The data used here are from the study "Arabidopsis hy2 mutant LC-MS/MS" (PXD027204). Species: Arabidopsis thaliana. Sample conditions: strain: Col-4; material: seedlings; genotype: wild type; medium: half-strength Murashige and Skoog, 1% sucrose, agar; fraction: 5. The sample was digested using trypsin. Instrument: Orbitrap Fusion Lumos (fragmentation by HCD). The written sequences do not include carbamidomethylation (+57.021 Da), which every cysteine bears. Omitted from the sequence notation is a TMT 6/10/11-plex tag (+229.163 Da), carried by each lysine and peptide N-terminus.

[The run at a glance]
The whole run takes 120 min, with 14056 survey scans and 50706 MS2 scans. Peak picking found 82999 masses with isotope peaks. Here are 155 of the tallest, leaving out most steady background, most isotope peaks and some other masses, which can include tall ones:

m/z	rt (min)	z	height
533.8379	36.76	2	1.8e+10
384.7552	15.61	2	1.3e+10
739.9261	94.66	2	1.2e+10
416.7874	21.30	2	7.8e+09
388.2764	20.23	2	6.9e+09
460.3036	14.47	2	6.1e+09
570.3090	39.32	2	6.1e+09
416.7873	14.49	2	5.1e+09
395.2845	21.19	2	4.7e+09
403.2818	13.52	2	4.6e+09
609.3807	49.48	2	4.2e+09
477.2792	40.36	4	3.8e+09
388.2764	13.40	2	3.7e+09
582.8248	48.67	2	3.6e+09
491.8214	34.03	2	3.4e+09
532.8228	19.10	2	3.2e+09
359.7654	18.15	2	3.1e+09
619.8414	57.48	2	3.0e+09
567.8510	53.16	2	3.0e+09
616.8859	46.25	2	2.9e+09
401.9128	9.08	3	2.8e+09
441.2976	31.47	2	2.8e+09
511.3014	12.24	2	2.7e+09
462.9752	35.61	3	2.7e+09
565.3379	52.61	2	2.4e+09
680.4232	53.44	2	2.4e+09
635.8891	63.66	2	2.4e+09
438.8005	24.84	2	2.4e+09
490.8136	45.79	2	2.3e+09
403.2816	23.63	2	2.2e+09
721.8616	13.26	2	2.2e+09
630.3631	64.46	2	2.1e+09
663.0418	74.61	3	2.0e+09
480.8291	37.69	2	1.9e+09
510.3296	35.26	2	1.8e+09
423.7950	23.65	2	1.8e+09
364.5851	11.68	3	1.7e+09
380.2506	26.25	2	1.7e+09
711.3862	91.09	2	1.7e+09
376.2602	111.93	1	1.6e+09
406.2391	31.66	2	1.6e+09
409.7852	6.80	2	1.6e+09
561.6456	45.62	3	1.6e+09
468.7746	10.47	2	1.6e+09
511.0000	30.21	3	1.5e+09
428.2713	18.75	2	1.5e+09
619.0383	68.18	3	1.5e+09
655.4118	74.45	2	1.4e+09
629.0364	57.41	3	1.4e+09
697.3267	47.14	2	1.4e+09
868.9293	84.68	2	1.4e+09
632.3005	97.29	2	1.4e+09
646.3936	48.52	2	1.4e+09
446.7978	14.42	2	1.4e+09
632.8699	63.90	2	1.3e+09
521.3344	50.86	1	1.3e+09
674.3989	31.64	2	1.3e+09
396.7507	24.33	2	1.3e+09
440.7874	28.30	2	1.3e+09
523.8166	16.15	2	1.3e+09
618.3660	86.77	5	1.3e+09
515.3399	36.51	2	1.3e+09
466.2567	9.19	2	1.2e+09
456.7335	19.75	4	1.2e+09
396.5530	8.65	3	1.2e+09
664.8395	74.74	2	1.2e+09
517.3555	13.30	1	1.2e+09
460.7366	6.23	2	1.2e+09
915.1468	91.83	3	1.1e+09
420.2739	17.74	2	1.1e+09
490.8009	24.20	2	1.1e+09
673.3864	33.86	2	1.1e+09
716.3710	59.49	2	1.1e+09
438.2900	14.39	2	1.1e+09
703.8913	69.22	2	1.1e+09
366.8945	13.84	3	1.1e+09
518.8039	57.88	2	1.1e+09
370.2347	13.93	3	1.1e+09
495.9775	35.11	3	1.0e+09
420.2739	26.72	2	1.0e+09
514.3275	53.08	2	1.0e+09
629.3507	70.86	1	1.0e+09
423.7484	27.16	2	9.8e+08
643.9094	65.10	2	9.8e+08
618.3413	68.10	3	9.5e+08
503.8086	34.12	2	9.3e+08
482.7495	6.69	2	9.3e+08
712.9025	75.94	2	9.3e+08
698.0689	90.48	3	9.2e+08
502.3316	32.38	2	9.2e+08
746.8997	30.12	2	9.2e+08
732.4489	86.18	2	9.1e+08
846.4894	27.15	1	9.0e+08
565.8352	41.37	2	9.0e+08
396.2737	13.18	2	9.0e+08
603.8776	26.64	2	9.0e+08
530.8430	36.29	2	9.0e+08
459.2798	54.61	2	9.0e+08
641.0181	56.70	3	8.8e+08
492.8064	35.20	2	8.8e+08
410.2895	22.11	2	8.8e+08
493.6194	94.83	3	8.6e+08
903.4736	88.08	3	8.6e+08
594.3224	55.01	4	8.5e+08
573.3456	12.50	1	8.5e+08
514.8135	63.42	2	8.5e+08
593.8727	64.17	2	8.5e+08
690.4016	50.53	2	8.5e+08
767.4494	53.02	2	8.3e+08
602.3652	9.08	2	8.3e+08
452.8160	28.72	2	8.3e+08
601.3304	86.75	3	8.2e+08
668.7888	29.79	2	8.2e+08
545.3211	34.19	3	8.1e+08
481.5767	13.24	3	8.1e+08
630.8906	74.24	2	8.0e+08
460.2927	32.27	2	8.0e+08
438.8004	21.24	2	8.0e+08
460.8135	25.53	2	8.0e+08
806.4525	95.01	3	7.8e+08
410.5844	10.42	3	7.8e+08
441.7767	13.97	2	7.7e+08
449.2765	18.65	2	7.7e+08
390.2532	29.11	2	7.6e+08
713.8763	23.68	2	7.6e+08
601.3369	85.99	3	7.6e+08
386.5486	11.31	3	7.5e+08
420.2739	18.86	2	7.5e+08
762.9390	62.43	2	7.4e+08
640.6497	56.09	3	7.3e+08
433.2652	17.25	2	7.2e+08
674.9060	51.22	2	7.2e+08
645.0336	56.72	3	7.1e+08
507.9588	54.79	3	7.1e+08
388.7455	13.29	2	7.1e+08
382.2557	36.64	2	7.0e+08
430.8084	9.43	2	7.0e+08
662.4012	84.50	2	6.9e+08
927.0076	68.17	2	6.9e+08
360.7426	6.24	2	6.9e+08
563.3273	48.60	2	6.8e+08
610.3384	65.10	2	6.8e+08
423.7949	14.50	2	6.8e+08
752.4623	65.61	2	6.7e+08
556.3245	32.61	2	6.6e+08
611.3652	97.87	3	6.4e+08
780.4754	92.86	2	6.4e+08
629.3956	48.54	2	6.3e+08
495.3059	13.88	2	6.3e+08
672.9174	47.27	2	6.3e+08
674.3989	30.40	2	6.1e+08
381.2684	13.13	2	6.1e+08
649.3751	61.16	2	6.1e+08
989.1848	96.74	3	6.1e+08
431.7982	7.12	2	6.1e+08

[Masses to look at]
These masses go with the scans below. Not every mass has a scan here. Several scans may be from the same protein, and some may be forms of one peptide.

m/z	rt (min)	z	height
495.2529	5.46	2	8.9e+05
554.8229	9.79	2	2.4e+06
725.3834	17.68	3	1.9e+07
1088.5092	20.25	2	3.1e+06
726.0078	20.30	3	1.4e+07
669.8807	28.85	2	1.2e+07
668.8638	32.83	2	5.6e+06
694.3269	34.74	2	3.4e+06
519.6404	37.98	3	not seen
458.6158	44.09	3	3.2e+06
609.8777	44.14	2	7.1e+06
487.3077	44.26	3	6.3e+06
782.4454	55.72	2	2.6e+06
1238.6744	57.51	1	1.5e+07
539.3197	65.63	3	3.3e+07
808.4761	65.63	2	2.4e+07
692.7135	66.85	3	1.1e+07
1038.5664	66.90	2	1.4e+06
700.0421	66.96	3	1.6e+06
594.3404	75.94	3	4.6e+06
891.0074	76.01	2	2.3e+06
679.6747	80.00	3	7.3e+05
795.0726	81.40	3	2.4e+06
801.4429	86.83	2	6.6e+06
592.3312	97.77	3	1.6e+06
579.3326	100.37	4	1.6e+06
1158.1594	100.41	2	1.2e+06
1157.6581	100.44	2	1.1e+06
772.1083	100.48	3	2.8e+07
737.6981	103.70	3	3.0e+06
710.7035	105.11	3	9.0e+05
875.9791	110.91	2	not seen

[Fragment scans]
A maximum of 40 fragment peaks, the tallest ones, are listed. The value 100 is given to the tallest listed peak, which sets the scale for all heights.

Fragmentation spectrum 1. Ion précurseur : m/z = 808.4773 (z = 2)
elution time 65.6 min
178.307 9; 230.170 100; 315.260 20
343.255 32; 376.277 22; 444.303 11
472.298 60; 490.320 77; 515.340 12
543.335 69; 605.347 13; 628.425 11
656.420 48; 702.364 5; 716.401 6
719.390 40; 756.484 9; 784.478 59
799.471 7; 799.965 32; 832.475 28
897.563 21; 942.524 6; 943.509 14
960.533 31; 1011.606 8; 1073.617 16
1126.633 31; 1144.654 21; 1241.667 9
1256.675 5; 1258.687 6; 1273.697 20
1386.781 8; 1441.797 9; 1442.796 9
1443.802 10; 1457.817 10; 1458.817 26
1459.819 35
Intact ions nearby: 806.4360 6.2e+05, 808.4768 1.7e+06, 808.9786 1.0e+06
Candidates, best first:
1. LEAIQINDNK, very strong
Assignments: tag ion at 230.170, a1 at 315.260, b1 at 343.255, y1 at 376.277, a2 at 444.303, b2 at 472.298, y2 at 490.320, a3 at 515.340, b3 at 543.335, y3 at 605.347, a4 at 628.425, b4 at 656.420, y4-NH3 at 702.364, y4 at 719.390, a5 at 756.484, b5 at 784.478, parent-H2O^2+ at 799.471, parent-NH3^2+ at 799.965, y5 at 832.475, b6 at 897.563, y6-H2O at 942.524, y6-NH3 at 943.509, y6 at 960.533, b7 at 1011.606, y7 at 1073.617, b8 at 1126.633, y8 at 1144.654, y9-NH3 at 1256.675, y9 at 1273.697

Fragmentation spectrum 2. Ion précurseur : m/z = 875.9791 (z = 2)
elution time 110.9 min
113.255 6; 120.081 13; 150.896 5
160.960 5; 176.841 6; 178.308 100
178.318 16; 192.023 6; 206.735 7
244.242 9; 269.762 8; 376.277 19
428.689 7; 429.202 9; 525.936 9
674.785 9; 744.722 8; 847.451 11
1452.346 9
Candidates, best first: none found

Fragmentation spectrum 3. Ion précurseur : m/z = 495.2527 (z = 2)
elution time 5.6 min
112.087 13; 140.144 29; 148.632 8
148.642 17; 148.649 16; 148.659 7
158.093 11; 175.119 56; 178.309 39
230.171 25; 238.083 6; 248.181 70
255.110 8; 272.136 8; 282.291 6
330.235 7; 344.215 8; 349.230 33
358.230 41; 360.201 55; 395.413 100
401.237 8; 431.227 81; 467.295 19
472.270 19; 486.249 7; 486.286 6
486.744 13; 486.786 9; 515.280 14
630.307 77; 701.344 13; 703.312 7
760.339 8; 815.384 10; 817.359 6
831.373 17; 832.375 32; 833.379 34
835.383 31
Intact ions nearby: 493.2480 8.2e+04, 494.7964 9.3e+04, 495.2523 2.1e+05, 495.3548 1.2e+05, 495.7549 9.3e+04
Candidates, best first:
1. GGGNDANR, strong
Assignments: imm R-NH3 at 112.087, y1-NH3 at 158.093, y1 at 175.119, tag ion at 230.171, y2-NH3 at 272.136, b2 at 344.215, y3 at 360.201, b3 at 401.237, parent-H2O^2+ at 486.249, parent-NH3^2+ at 486.744, b4 at 515.280, b5 at 630.307, b6 at 701.344, y7 at 703.312, b7 at 815.384

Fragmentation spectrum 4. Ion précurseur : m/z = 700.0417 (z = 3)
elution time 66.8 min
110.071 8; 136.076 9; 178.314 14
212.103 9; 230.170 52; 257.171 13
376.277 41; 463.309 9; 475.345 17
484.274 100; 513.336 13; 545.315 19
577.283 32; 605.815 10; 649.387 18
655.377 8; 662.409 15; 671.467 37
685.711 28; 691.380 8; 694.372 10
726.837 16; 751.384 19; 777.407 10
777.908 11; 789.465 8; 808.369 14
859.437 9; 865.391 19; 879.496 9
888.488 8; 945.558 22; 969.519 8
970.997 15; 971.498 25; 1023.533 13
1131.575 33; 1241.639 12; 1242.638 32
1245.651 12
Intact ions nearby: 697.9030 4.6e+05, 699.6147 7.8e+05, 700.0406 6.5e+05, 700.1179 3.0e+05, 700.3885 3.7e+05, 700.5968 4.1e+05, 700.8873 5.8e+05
Candidates, best first:
1. TVDTLEGADPSSLANK + a sodium ion in place of a proton (+21.982 Da) (site open), weak
Assignments: tag ion at 230.170, y1 at 376.277, b3 at 545.315, y10^2+ at 605.815, parent-NH3^3+ at 694.372, y13^2+ at 777.407, y13^2+ M+1 at 777.908, b6 at 888.488, y7 at 945.558

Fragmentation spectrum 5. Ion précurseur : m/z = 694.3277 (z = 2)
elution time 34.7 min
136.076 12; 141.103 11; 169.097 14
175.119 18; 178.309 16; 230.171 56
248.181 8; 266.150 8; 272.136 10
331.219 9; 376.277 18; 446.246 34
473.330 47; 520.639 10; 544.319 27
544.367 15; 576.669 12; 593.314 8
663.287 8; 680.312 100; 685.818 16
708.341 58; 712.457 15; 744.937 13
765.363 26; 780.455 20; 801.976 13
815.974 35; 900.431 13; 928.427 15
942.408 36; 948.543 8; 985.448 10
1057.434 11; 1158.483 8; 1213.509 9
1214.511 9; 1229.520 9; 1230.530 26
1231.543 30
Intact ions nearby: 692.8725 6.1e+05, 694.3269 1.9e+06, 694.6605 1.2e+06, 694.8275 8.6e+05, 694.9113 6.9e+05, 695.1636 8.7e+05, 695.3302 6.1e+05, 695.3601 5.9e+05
Candidates, best first:
1. TDFN(deam)GYGNNR, very strong
Assignments: imm Y at 136.076, y1 at 175.119, tag ion at 230.171, y2-NH3 at 272.136, b1 at 331.219, b2 at 446.246, b3 at 593.314, y6-NH3 at 663.287, y6 at 680.312, parent-NH3^2+ at 685.818, b4 at 708.341, b5 at 765.363, a6 at 900.431, b6 at 928.427, y8 at 942.408, b7 at 985.448, y9 at 1057.434

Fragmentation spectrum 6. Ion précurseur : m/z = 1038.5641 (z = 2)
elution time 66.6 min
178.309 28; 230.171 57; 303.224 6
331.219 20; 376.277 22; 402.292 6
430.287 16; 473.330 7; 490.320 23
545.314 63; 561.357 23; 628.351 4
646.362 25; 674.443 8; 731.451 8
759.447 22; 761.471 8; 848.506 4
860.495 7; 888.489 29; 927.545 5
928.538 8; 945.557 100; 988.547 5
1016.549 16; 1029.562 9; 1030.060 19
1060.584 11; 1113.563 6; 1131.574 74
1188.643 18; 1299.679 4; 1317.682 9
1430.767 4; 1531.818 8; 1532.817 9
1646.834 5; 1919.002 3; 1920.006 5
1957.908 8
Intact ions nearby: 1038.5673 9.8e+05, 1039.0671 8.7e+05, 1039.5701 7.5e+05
Candidates, best first:
1. TVDTLEGADPSSLANK, very strong
Assignments: tag ion at 230.171, a1 at 303.224, b1 at 331.219, y1 at 376.277, a2 at 402.292, b2 at 430.287, y2 at 490.320, b3 at 545.314, y3 at 561.357, b4-H2O at 628.351, b4 at 646.362, y4 at 674.443, a5 at 731.451, b5 at 759.447, y5 at 761.471, y6 at 848.506, a6 at 860.495, b6 at 888.489, y7-H2O at 927.545, y7-NH3 at 928.538, y7 at 945.557, a8 at 988.547, b8 at 1016.549, parent-H2O^2+ at 1029.562, parent-NH3^2+ at 1030.060, y8 at 1060.584, b9-H2O at 1113.563, b9 at 1131.574, y10 at 1188.643, y11-H2O at 1299.679, y11 at 1317.682, y12 at 1430.767, y13 at 1531.818, y13 M+1 at 1532.817, y14 at 1646.834

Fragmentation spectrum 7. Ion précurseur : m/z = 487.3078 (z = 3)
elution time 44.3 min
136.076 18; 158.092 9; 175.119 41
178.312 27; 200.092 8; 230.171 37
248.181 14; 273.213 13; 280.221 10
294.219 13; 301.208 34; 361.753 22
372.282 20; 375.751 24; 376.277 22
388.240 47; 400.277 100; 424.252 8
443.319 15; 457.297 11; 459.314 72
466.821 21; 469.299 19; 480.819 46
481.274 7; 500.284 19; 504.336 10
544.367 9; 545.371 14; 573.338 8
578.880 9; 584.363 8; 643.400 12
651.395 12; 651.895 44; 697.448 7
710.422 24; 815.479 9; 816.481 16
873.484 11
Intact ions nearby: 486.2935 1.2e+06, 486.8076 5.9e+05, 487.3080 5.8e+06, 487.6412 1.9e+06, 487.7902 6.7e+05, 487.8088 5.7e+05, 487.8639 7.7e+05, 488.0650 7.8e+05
Candidates, best first:
1. KYPLPVER, very strong
Assignments: imm Y at 136.076, y1-NH3 at 158.092, y1 at 175.119, tag ion at 230.171, b1^2+ at 294.219, b2^2+ at 375.751, b4^2+ at 480.819, y4 at 500.284, b6^2+ at 578.880, b7^2+ at 643.400, y6 at 710.422, y7 at 873.484

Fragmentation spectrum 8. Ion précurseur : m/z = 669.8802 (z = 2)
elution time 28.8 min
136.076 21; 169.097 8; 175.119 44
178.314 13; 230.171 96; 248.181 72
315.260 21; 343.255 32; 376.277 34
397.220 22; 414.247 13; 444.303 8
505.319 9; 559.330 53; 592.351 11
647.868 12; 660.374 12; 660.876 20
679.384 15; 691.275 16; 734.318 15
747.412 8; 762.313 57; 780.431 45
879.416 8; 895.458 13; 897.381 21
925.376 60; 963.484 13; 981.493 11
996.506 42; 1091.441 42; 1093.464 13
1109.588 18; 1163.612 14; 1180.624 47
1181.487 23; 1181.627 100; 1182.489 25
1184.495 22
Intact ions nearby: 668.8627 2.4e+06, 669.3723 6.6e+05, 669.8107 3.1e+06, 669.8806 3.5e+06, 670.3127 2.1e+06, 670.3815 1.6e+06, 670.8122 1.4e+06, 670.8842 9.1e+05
Candidates, best first:
1. LTDTSSEK, very strong
Assignments: tag ion at 230.171, a1 at 315.260, b1 at 343.255, y1 at 376.277, b2 at 444.303, y2 at 505.319, b3 at 559.330, y3 at 592.351, b4 at 660.374, parent-H2O^2+ at 660.876, y4 at 679.384, b5 at 747.412, y5 at 780.431, y6 at 895.458, b7 at 963.484, y7 at 996.506

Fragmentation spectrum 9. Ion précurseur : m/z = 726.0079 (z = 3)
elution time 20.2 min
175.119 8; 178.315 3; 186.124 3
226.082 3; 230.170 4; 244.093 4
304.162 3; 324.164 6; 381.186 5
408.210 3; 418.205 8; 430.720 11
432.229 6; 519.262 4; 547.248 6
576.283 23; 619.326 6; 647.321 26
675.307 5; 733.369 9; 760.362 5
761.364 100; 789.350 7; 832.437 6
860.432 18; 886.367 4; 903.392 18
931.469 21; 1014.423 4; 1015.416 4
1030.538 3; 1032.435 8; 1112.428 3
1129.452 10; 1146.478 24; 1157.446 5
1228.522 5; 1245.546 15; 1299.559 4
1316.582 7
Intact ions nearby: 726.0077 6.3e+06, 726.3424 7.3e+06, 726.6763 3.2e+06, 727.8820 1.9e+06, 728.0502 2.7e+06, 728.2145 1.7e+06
Candidates, best first:
1. SDSGANVAVNENNQENER, very strong
Assignments: y1 at 175.119, internal-NE-H2O at 226.082, tag ion at 230.170, internal-NE at 244.093, y2 at 304.162, y3 at 418.205, b2 at 432.229, b3 at 519.262, y4 at 547.248, b4 at 576.283, a5 at 619.326, b5 at 647.321, y5 at 675.307, a6 at 733.369, b6 at 761.364, y6 at 789.350, a7 at 832.437, b7 at 860.432, y7-NH3 at 886.367, y7 at 903.392, b8 at 931.469, y8-H2O at 1014.423, y8-NH3 at 1015.416, b9 at 1030.538, y8 at 1032.435, y9-NH3 at 1129.452, y9 at 1146.478, y10-NH3 at 1228.522, y10 at 1245.546, y11-NH3 at 1299.559, y11 at 1316.582

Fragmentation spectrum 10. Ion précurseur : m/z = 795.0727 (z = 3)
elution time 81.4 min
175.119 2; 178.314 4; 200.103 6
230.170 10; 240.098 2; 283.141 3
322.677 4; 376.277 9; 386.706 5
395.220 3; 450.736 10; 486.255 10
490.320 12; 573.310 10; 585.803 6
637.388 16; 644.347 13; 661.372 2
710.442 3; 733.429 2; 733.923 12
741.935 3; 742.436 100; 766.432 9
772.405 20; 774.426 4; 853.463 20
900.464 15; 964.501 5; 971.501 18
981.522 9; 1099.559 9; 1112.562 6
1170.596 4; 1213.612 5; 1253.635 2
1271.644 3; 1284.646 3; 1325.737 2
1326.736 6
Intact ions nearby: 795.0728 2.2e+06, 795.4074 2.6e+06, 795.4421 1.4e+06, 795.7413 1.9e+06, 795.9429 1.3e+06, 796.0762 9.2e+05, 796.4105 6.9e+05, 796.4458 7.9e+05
Candidates, best first:
1. LDDAQQAQATMQSEFNK, very strong
Assignments: internal-AQ at 200.103, tag ion at 230.170, y1 at 376.277, y2 at 490.320, b3 at 573.310, y3 at 637.388, b4 at 644.347, y4 at 766.432, b5 at 772.405, y5 at 853.463, b6 at 900.464, y6-NH3 at 964.501, b7 at 971.501, y6 at 981.522, b8 at 1099.559, y7 at 1112.562, b9 at 1170.596, y8 at 1213.612, b10-H2O at 1253.635, b10 at 1271.644, y9 at 1284.646

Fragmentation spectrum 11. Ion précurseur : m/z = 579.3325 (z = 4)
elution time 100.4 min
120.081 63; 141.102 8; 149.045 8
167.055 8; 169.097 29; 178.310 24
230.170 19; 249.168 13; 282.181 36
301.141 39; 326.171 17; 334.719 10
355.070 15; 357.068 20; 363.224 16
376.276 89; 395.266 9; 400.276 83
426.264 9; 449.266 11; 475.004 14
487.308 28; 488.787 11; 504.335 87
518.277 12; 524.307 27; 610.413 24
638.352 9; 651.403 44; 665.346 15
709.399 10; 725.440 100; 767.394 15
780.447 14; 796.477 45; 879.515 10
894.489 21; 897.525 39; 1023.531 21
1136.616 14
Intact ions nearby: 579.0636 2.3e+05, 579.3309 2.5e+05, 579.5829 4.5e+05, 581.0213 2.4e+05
Candidates, best first:
1. GLPLDATPALLENEFQK, very strong
Assignments: imm F at 120.081, internal-PA-CO at 141.102, internal-PA at 169.097, tag ion at 230.170, internal-PAL at 282.181, internal-PLD at 326.171, y1 at 376.276, internal-PALL at 395.266, b2 at 400.276, y2-NH3 at 487.308, y2 at 504.335, internal-PALLE at 524.307, b4 at 610.413, internal-PALLEN at 638.352, y3 at 651.403, y10^2+ at 709.399, b5 at 725.440, y4 at 780.447, b6 at 796.477, b7-H2O at 879.515, y5 at 894.489, b7 at 897.525, y6 at 1023.531, y7 at 1136.616

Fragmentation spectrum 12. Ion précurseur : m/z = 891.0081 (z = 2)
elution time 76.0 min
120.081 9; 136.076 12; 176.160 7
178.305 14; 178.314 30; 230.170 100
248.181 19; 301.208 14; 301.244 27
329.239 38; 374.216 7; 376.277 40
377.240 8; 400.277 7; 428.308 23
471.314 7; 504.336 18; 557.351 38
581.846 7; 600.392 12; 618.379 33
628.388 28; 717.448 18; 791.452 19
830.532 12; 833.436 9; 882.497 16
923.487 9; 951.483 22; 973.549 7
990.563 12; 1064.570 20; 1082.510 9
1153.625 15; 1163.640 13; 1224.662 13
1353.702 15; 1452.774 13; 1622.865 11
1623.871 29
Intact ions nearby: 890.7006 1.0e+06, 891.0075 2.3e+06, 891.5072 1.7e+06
Candidates, best first:
1. VVEAYCLVNQK, very strong
Assignments: imm Y at 136.076, tag ion at 230.170, a1 at 301.244, b1 at 329.239, y1 at 376.277, b2 at 428.308, y2 at 504.336, b3 at 557.351, a4 at 600.392, y3 at 618.379, b4 at 628.388, y4 at 717.448, b5 at 791.452, y5 at 830.532, parent-NH3^2+ at 882.497, a6 at 923.487, b6 at 951.483, y6 at 990.563, b7 at 1064.570, y7 at 1153.625, b8 at 1163.640, y8 at 1224.662, y9 at 1353.702, y10 at 1452.774

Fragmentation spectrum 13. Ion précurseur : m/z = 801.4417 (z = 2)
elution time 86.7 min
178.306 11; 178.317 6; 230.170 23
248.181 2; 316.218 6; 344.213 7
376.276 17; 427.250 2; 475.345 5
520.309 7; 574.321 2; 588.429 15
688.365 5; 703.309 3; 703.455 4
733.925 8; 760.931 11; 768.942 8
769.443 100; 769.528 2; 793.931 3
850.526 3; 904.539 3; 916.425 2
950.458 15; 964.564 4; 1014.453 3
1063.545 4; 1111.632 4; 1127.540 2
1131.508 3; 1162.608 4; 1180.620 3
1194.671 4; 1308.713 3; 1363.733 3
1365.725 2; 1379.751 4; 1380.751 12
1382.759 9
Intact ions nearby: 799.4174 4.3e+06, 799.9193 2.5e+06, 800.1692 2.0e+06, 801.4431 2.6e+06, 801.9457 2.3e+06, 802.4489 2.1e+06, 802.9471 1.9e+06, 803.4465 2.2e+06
Candidates, best first:
1. NM(ox)FNFDLVK, very strong
Assignments: tag ion at 230.170, a1 at 316.218, b1 at 344.213, y1 at 376.276, b2-CH4SO at 427.250, y2 at 475.345, b3-CH4SO at 574.321, y3 at 588.429, b4-CH4SO at 688.365, y4 at 703.455, parent-CH4SO^2+ at 769.443, y5 at 850.526, b6-CH4SO at 950.458, y6 at 964.564, b6 at 1014.453, b7-CH4SO at 1063.545, y7 at 1111.632, b7 at 1127.540, b8-CH4SO at 1162.608, y8-CH4SO at 1194.671

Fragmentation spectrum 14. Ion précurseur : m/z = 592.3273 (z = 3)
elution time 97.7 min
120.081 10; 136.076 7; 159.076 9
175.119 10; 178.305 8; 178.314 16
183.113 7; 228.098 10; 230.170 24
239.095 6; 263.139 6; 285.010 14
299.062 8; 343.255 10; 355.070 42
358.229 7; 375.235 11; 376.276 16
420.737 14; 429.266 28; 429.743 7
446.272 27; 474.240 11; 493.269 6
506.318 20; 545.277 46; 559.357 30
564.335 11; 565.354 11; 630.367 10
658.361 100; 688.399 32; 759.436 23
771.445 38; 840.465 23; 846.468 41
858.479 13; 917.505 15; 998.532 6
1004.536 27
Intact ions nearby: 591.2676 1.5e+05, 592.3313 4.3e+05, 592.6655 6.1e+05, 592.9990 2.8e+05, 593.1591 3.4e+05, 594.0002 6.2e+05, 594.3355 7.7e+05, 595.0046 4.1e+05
Candidates, best first:
1. EDALLSASAEIASLR, strong
Assignments: internal-SA at 159.076, y1 at 175.119, tag ion at 230.170, y3 at 375.235, y4 at 446.272, b2 at 474.240, b3 at 545.277, y5 at 559.357, a4 at 630.367, b4 at 658.361, y6 at 688.399, y7 at 759.436, b5 at 771.445, b6-H2O at 840.465, y8 at 846.468, b6 at 858.479, y9 at 917.505, b8-H2O at 998.532, y10 at 1004.536

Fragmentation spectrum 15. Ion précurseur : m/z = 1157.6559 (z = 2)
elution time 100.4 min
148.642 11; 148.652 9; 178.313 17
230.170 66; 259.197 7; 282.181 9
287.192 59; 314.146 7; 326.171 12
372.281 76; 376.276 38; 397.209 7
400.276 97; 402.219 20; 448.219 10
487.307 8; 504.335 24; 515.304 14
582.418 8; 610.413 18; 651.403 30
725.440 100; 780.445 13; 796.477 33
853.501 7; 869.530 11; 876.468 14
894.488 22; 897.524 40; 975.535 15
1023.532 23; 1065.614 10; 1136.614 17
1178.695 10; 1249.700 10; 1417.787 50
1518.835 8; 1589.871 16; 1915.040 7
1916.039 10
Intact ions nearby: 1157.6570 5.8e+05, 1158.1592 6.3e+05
The same neutral mass as scan 11, at another charge and at about the same time. Recurring here: scan 11's b7, y1, y2, y3, y4, y5, y6 and y7.
Candidates, best first:
1. GLPLDATPALLENEFQK, very strong
Assignments: tag ion at 230.170, a1 at 259.197, internal-PAL at 282.181, b1 at 287.192, internal-PLD at 326.171, a2 at 372.281, y1 at 376.276, internal-PLDA at 397.209, b2 at 400.276, y2-NH3 at 487.307, y2 at 504.335, a4 at 582.418, b4 at 610.413, y3 at 651.403, b5 at 725.440, y4 at 780.445, b6 at 796.477, a7 at 869.530, y5 at 894.488, b7 at 897.524, y6 at 1023.532, b9 at 1065.614, y7 at 1136.614, b10 at 1178.695, y8 at 1249.700, y10 at 1417.787, y11 at 1518.835, y12 at 1589.871, y15 at 1915.040, y15 M+1 at 1916.039

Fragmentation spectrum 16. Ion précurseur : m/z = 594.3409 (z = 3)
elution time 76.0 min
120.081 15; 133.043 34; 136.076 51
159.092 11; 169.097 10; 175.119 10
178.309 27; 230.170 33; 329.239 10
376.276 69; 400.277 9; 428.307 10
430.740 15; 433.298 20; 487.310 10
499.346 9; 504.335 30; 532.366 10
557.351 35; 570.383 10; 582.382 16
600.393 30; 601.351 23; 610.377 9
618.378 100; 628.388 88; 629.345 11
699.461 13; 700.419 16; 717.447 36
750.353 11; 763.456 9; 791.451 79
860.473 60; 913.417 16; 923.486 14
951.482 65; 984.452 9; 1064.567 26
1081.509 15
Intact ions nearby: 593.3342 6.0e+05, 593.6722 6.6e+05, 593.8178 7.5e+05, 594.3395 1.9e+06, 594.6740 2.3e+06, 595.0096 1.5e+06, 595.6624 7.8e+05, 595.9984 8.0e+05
Same neutral mass as scan 12, at another charge and at about the same time. Recurring here: that scan's b4, b5, b6, b7, y1, y2, y3 and y4.
Candidates, best first:
1. VVEAYCLVNQK, very strong
Assignments: imm C(cam) at 133.043, imm Y at 136.076, tag ion at 230.170, b1 at 329.239, y1 at 376.276, b2 at 428.307, y2-NH3 at 487.310, y2 at 504.335, b3 at 557.351, a4 at 600.393, y3-NH3 at 601.351, b4-H2O at 610.377, y3 at 618.378, b4 at 628.388, y4-NH3 at 700.419, y4 at 717.447, a5 at 763.456, b5 at 791.451, a6 at 923.486, b6 at 951.482, b7 at 1064.567

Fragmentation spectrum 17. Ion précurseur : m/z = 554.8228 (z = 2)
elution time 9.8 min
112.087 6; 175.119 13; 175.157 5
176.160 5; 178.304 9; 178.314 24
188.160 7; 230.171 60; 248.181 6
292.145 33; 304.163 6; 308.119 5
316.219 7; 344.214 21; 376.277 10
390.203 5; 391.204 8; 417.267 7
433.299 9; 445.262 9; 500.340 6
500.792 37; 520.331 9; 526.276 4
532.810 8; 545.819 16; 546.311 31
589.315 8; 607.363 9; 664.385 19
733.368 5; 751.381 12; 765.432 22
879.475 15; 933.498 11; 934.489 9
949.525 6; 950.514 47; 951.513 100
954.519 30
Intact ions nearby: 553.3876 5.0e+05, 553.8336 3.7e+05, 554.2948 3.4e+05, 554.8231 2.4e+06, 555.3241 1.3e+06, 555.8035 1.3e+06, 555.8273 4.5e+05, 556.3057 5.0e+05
Candidates, best first:
1. NTGSSGK, very strong
Assignments: tag ion at 230.171, a1 at 316.219, b1 at 344.214, y1 at 376.277, a2 at 417.267, y2 at 433.299, b2 at 445.262, y3 at 520.331, parent-H2O^2+ at 545.819, parent-NH3^2+ at 546.311, b4 at 589.315, y4 at 607.363, y5 at 664.385, b6 at 733.368, y6 at 765.432

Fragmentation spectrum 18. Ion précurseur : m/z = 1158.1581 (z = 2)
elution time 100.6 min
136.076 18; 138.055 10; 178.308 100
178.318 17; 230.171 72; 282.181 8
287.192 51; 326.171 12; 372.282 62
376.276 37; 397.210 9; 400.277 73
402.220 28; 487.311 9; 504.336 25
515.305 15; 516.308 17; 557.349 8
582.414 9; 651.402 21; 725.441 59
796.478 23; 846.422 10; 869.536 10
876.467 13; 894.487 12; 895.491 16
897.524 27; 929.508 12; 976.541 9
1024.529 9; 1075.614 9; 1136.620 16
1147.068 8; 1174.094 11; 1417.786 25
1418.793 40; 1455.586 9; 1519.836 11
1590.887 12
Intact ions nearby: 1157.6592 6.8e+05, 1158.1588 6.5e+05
Candidates, best first:
1. GLPLDATPALLENEFQK isolated at M+1, very strong
Assignments: tag ion at 230.171, internal-PAL at 282.181, b1 at 287.192, internal-PLD at 326.171, a2 at 372.282, y1 at 376.276, internal-PLDA at 397.210, b2 at 400.277, y2-NH3 at 487.311, y2 at 504.336, y3 at 651.402, b5 at 725.441, b6 at 796.478, a7 at 869.536, y5 at 894.487, y5 M+1 at 895.491, b7 at 897.524, y7 at 1136.620, y10 at 1417.786, y10 M+1 at 1418.793

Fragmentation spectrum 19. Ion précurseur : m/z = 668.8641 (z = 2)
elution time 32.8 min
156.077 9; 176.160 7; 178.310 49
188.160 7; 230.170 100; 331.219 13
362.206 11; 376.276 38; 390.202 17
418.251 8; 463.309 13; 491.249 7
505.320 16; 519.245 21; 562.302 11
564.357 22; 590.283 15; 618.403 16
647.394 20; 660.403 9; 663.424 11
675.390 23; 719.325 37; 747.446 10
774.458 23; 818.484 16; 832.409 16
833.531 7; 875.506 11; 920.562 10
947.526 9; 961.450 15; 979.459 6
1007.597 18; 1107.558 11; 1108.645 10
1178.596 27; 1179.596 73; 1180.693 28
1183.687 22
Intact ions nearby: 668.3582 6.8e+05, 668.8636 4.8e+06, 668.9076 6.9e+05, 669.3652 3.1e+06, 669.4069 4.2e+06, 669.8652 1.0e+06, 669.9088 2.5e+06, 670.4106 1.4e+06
Candidates, best first:
1. CEAEIEK, very strong
Assignments: tag ion at 230.170, a1 at 362.206, y1 at 376.276, b1 at 390.202, a2 at 491.249, y2 at 505.320, b2 at 519.245, b3 at 590.283, y3 at 618.403, b4 at 719.325, y4 at 747.446, y5 at 818.484, b5 at 832.409, y6 at 947.526, b6 at 961.450
Further peaks fit a co-eluting peptide: TSSGLVTSK (2+, m/z 669.41): b2 at 418.251, y2 at 463.309, b4 at 562.302, y3 at 564.357, y4 at 663.424, b5 at 675.390, b6 at 774.458, y6 at 833.531, b7 at 875.506, y7 at 920.562, y8 at 1007.597

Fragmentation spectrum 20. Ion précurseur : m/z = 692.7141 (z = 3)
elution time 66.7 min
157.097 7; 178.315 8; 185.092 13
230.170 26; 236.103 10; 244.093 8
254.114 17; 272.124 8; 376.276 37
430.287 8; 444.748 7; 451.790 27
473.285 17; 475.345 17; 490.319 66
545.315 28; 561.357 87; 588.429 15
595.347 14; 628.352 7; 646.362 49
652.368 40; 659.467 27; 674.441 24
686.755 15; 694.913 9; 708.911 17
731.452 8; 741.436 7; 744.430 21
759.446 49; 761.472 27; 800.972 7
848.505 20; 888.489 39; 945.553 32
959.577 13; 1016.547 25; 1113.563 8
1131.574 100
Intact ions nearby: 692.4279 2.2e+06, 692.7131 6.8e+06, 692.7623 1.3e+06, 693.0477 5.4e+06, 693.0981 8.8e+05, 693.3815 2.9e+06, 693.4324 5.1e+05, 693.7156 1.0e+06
The same neutral mass as scan 6, in a different charge state and at about the same time. Recurring here: scan 6's b9, y1, y2, y3, y4, y5, y6 and y7.
Candidates, best first:
1. TVDTLEGADPSSLANK, very strong
Assignments: internal-PS-CO at 157.097, internal-PS at 185.092, tag ion at 230.170, internal-GAD at 244.093, internal-PSS-H2O at 254.114, internal-PSS at 272.124, y1 at 376.276, b2 at 430.287, y7^2+ at 473.285, y2 at 490.319, b3 at 545.315, y3 at 561.357, b4-H2O at 628.352, b4 at 646.362, y4 at 674.441, a5 at 731.452, b5-H2O at 741.436, b5 at 759.446, y5 at 761.472, y6 at 848.505, b6 at 888.489, y7 at 945.553, b8 at 1016.547, b9-H2O at 1113.563, b9 at 1131.574

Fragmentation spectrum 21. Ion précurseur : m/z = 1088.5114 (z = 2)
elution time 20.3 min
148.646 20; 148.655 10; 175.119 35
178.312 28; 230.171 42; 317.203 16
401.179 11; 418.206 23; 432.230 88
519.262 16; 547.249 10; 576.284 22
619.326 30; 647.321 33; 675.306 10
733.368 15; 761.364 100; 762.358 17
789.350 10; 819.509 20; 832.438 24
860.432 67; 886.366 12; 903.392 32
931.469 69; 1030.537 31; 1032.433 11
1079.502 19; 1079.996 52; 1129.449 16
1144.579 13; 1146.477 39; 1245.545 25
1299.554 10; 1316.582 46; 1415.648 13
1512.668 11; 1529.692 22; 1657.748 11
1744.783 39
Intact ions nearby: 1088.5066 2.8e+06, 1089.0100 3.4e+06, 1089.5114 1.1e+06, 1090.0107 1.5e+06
Same neutral mass as scan 9, at another charge and at about the same time. The peaks in common include that scan's y4, y5, y6, y7, y8, y9, y10 and y11.
Candidates, best first:
1. SDSGANVAVNENNQENER, very strong
Assignments: y1 at 175.119, tag ion at 230.171, b1 at 317.203, y3-NH3 at 401.179, y3 at 418.206, b2 at 432.230, b3 at 519.262, y4 at 547.249, b4 at 576.284, a5 at 619.326, b5 at 647.321, y5 at 675.306, a6 at 733.368, b6 at 761.364, y6 at 789.350, a7 at 832.438, b7 at 860.432, y7-NH3 at 886.366, y7 at 903.392, b8 at 931.469, b9 at 1030.537, y8 at 1032.433, parent-H2O^2+ at 1079.502, parent-NH3^2+ at 1079.996, y9-NH3 at 1129.449, b10 at 1144.579, y9 at 1146.477, y10 at 1245.545, y11-NH3 at 1299.554, y11 at 1316.582, y12 at 1415.648, y13-NH3 at 1512.668, y13 at 1529.692, y15 at 1657.748, y16 at 1744.783

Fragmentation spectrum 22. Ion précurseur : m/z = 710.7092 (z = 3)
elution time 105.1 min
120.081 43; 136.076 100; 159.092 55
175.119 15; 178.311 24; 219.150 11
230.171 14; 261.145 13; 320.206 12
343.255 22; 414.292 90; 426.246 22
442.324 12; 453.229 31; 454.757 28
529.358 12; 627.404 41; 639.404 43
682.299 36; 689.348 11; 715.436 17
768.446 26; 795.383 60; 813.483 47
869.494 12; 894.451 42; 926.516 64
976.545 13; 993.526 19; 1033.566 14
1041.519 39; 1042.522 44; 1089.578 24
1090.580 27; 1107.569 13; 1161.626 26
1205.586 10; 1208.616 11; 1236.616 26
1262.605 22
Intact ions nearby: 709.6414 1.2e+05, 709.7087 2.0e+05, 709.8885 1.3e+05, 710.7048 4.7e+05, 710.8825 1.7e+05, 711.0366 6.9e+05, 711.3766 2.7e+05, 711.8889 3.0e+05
Candidates, best first:
1. LAPQETGYFVLNDMFR, strong
Assignments: imm F at 120.081, imm Y at 136.076, y1 at 175.119, tag ion at 230.171, b1 at 343.255, b2 at 414.292, y3 at 453.229, b4 at 639.404, y5 at 682.299, b5 at 768.446, y6 at 795.383, b6 at 869.494, y7 at 894.451, b7 at 926.516, y8 at 1041.519, y8 M+1 at 1042.522, b8 at 1089.578, b8 M+1 at 1090.580

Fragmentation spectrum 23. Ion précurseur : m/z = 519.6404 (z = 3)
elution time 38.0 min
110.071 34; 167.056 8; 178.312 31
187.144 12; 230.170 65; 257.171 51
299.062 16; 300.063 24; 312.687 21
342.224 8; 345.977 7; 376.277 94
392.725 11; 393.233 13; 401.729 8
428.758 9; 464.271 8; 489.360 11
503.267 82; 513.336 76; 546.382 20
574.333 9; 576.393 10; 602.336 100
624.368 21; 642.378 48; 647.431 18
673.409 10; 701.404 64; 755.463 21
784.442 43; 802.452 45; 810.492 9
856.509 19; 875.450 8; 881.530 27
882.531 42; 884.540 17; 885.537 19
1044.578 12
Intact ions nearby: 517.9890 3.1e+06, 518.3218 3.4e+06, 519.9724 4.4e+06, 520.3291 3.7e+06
Candidates, best first:
1. TGDVVTIEHK, very strong
Assignments: imm H at 110.071, tag ion at 230.170, y2^2+ at 257.171, y3-H2O^2+ at 312.687, y1 at 376.277, y5^2+ at 428.758, b3 at 503.267, y2 at 513.336, b4 at 602.336, y3-H2O at 624.368, y3 at 642.378, a5 at 673.409, b5 at 701.404, y4 at 755.463, b6-H2O at 784.442, b6 at 802.452, y5 at 856.509, b8 at 1044.578

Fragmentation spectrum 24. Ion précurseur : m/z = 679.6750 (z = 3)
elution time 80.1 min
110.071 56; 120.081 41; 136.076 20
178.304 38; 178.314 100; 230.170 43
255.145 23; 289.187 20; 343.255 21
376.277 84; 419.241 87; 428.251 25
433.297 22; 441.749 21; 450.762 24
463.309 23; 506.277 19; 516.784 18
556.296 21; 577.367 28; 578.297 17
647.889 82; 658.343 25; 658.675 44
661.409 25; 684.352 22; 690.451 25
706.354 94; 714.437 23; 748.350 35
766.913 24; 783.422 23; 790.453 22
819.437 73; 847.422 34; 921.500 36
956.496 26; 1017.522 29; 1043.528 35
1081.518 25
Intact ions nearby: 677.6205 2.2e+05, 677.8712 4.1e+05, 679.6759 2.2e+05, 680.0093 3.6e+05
Candidates, best first:
1. QM(ox)DQVFSHLATDFPR, very strong
Assignments: imm H at 110.071, imm F at 120.081, tag ion at 230.170, y2-NH3 at 255.145, y3 at 419.241, b3-CH4SO at 556.296, parent-CH4SO^3+ at 658.343, parent-CH4SO^3+ M+1 at 658.675, b4-CH4SO at 684.352, y6 at 706.354, b4 at 748.350, b5-CH4SO at 783.422, y7 at 819.437, b5 at 847.422, y8 at 956.496, b7-CH4SO at 1017.522, y9 at 1043.528, b7 at 1081.518

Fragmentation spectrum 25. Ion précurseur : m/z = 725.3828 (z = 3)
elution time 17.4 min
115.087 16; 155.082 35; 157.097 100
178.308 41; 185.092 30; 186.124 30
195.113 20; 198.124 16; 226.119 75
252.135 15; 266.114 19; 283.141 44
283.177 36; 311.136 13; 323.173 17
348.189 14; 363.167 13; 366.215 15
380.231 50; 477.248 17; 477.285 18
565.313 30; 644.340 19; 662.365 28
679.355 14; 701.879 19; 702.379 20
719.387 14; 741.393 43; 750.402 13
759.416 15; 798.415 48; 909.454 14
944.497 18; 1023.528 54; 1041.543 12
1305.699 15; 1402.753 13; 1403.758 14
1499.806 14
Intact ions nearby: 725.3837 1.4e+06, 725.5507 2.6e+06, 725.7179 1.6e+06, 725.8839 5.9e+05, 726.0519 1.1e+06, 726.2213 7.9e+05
Candidates, best first: not identified

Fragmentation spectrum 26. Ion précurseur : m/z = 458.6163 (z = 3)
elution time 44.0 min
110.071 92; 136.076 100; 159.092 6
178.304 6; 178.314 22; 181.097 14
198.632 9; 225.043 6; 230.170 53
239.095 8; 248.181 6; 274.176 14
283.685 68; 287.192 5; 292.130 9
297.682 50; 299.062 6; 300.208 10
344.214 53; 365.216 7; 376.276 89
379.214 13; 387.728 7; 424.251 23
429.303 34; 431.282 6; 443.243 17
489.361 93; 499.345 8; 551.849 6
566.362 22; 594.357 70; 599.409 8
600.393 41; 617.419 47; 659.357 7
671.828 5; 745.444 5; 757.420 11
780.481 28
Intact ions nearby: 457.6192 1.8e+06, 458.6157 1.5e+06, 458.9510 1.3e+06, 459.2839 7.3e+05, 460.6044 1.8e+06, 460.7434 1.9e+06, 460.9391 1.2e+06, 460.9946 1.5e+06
Candidates, best first:
1. NLHYQLK, very strong
Assignments: imm H at 110.071, imm Y at 136.076, tag ion at 230.170, internal-YQ at 292.130, b3^2+ at 297.682, b1 at 344.214, y1 at 376.276, b4^2+ at 379.214, a2 at 429.303, b5^2+ at 443.243, y2 at 489.361, a3 at 566.362, b3 at 594.357, y3-H2O at 599.409, y3-NH3 at 600.393, y3 at 617.419, b4 at 757.420, y4 at 780.481

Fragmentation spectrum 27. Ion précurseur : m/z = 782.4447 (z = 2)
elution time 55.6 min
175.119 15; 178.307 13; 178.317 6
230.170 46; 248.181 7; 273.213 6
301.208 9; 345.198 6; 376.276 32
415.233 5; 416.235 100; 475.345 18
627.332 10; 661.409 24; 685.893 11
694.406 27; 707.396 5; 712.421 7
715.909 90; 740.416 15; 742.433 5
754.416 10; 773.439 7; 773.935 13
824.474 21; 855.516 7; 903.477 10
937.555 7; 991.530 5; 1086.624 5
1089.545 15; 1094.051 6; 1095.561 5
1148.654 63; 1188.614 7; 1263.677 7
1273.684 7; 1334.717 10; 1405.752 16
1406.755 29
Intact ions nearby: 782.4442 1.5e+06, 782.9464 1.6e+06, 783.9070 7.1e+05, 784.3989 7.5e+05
Candidates, best first:
1. ADPNLYGEVK, very strong
Assignments: tag ion at 230.170, a1 at 273.213, b1 at 301.208, y1 at 376.276, b2 at 416.235, y2 at 475.345, b4 at 627.332, y4 at 661.409, a5 at 712.421, b5 at 740.416, parent-H2O^2+ at 773.439, parent-NH3^2+ at 773.935, y5 at 824.474, b6 at 903.477, y6 at 937.555, b8 at 1089.545, y8 at 1148.654, b9 at 1188.614, y9 at 1263.677

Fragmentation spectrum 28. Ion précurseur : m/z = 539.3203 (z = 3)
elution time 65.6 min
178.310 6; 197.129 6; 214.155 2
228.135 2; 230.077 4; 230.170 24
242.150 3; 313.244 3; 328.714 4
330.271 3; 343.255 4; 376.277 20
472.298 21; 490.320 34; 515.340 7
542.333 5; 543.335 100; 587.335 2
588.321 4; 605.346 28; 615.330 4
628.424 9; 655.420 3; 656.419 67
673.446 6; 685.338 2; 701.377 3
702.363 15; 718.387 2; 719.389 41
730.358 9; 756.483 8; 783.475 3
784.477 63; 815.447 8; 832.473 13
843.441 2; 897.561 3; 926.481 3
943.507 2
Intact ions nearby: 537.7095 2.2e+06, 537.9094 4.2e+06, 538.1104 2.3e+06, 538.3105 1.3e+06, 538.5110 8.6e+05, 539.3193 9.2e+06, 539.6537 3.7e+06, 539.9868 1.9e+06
The same neutral mass as scan 1, in a different charge state and at about the same time. Shared peaks include scan 1's b4, b5, b6, y1, y2, y3, y4 and y5.
Candidates, best first:
1. LEAIQINDNK, very strong
Assignments: internal-IQ-CO at 214.155, internal-IN at 228.135, internal-ND at 230.077, tag ion at 230.170, internal-IQ at 242.150, b1 at 343.255, y1 at 376.277, b2 at 472.298, y2 at 490.320, a3 at 515.340, b3 at 543.335, y3-H2O at 587.335, y3-NH3 at 588.321, y3 at 605.346, a4 at 628.424, b4 at 656.419, y4-H2O at 701.377, y4-NH3 at 702.363, y4 at 719.389, a5 at 756.483, b5 at 784.477, y5-NH3 at 815.447, y5 at 832.473, b6 at 897.561, y6-NH3 at 943.507

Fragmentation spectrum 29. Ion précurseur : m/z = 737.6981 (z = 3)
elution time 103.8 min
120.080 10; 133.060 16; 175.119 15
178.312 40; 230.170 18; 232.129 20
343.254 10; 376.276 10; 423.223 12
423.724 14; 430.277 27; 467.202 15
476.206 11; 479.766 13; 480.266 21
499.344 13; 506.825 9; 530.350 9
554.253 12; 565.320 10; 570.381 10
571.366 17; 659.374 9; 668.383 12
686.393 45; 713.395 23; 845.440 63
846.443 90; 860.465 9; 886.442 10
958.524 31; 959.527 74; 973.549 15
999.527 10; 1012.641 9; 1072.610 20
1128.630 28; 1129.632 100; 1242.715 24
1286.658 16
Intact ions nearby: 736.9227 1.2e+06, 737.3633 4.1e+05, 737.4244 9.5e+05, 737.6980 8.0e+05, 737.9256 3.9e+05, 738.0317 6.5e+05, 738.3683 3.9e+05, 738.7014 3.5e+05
Candidates, best first: unidentified

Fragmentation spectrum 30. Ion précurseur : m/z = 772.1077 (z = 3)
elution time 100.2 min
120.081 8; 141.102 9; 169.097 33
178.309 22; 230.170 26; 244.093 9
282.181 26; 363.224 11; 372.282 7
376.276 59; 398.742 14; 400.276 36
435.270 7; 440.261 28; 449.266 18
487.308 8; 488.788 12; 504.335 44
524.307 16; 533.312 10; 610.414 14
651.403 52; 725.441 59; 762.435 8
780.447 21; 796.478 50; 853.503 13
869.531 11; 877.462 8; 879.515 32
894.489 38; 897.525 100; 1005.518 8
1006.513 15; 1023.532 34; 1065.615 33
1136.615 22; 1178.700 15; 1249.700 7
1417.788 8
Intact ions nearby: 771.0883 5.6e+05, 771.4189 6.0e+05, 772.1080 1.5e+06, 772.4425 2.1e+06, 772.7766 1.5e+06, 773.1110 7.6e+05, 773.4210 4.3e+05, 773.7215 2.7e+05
Same neutral mass as scan 11, at another charge and at about the same time. The peaks in common include that scan's b7, y1, y2, y3, y4, y5, y6 and y7.
Candidates, best first:
1. GLPLDATPALLENEFQK, very strong
Assignments: imm F at 120.081, internal-PA-CO at 141.102, internal-PA at 169.097, tag ion at 230.170, internal-EN at 244.093, internal-PAL at 282.181, a2 at 372.282, y1 at 376.276, b2 at 400.276, y2-NH3 at 487.308, y2 at 504.335, internal-PALLE at 524.307, b4 at 610.414, y3 at 651.403, b5 at 725.441, y4-H2O at 762.435, y4 at 780.447, b6 at 796.478, a7 at 869.531, y5-NH3 at 877.462, b7-H2O at 879.515, y5 at 894.489, b7 at 897.525, y6-H2O at 1005.518, y6-NH3 at 1006.513, y6 at 1023.532, b9 at 1065.615, y7 at 1136.615, b10 at 1178.700, y8 at 1249.700, y10 at 1417.788

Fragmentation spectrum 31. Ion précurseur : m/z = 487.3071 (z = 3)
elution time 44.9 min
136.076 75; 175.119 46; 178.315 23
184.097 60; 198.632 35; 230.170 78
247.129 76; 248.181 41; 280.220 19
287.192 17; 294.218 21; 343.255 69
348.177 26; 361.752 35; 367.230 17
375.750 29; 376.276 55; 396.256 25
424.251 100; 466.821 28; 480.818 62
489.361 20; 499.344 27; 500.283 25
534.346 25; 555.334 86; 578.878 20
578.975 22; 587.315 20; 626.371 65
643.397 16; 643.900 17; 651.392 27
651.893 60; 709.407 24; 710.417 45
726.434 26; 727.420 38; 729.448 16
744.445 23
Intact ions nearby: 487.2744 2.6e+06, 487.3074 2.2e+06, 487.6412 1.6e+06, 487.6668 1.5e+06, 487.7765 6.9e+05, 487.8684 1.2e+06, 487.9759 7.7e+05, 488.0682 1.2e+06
Same precursor as scan 7. Shared peaks include scan 7's b1^2+, b2^2+, b4^2+, b6^2+, b7^2+, y1, y4 and y6.
Candidates, best first:
1. KYPLPVER, very strong
Assignments: imm Y at 136.076, y1 at 175.119, tag ion at 230.170, b1^2+ at 294.218, b2^2+ at 375.750, b4^2+ at 480.818, y4 at 500.283, b6^2+ at 578.878, b7^2+ at 643.397, b7^2+ M+1 at 643.900, y6 at 710.417

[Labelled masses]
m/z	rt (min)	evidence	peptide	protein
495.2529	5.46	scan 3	GGGNDANR	Nuclear transport factor 2 (NTF2) family protein with RNA binding (RRM-RBD-RNP motifs) domain-containing protein (F4J8X6)
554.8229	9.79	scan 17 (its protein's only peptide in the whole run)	NTGSSGK	hypothetical protein (A0A178W8R1) (rests on one peptide)
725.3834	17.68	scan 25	not assigned	-
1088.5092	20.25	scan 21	SDSGANVAVNENNQENER	Nuclear transport factor 2 (NTF2) family protein with RNA binding (RRM-RBD-RNP motifs) domain-containing protein (F4J8X6)
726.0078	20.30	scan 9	SDSGANVAVNENNQENER	Nuclear transport factor 2 (NTF2) family protein with RNA binding (RRM-RBD-RNP motifs) domain-containing protein (F4J8X6)
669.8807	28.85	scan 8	LTDTSSEK	NUA
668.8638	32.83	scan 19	CEAEIEK	NUA
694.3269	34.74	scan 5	TDFN(deam)GYGNNR	Nuclear transport factor 2 (NTF2) family protein with RNA binding (RRM-RBD-RNP motifs) domain-containing protein (F4J8X6)
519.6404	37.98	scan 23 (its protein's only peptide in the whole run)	TGDVVTIEHK	SSU3 (rests on one peptide)
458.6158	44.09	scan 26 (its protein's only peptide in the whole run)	NLHYQLK	At5g14430 (rests on one peptide)
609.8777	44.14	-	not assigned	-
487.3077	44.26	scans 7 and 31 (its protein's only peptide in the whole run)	KYPLPVER	VIP4 (rests on one peptide)
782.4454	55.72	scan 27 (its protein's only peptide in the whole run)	ADPNLYGEVK	FAD7 (rests on one peptide)
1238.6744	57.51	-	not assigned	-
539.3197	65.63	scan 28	LEAIQINDNK	FLR1
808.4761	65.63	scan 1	LEAIQINDNK	FLR1
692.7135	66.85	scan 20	TVDTLEGADPSSLANK	GRXS17
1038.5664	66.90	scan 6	TVDTLEGADPSSLANK	GRXS17
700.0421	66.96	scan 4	TVDTLEGADPSSLANK plus a sodium ion in place of a proton (+21.982 Da), site not determined (only a guess)	GRXS17, if the peptide is right
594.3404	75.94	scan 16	VVEAYCLVNQK	NUA
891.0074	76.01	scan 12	VVEAYCLVNQK	NUA
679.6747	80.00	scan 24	QM(ox)DQVFSHLATDFPR	GRXS17
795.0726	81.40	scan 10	LDDAQQAQATMQSEFNK	NUA
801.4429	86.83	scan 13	NM(ox)FNFDLVK	FLR1
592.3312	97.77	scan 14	EDALLSASAEIASLR	NUA
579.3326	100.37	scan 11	GLPLDATPALLENEFQK	Nuclear transport factor 2 (NTF2) family protein with RNA binding (RRM-RBD-RNP motifs) domain-containing protein (F4J8X6)
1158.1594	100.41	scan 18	GLPLDATPALLENEFQK isolated at M+1	Nuclear transport factor 2 (NTF2) family protein with RNA binding (RRM-RBD-RNP motifs) domain-containing protein (F4J8X6)
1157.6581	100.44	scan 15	GLPLDATPALLENEFQK	Nuclear transport factor 2 (NTF2) family protein with RNA binding (RRM-RBD-RNP motifs) domain-containing protein (F4J8X6)
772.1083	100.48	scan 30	GLPLDATPALLENEFQK	Nuclear transport factor 2 (NTF2) family protein with RNA binding (RRM-RBD-RNP motifs) domain-containing protein (F4J8X6)
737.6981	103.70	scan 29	not assigned	-
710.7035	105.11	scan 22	LAPQETGYFVLNDMFR	Nuclear transport factor 2 (NTF2) family protein with RNA binding (RRM-RBD-RNP motifs) domain-containing protein (F4J8X6)
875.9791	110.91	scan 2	not assigned	-

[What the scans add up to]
- Scans 1, 13 and 28: 2 peptides of Leucine-rich repeat protein FLOR 1 (FLR1, Q9LH52). These scans cover residues 165-174 and 245-253 of its 325 residues.
- Scans 3, 5, 9, 11, 15, 18, 21, 22 and 30: 5 peptides of Nuclear transport factor 2 (NTF2) family protein with RNA binding (RRM-RBD-RNP motifs) domain-containing protein (At3g25150, F4J8X6). These scans cover residues 218-233, 390-407, 417-433, 525-534 and 565-572 of its 587 residues.
- Scans 6, 20 and 24: 2 peptides of Monothiol glutaredoxin-S17 (GRXS17, Q9ZPH2). These scans cover residues 38-52 and 86-101 of its 488 residues. Scan 4 may belong here too.
- Scans 8, 10, 12, 14, 16 and 19: 5 peptides of Nuclear-pore anchor (NUA, A4GSN8). These scans cover residues 155-162, 349-355, 465-475, 1036-1050 and 1415-1431 of its 2093 residues.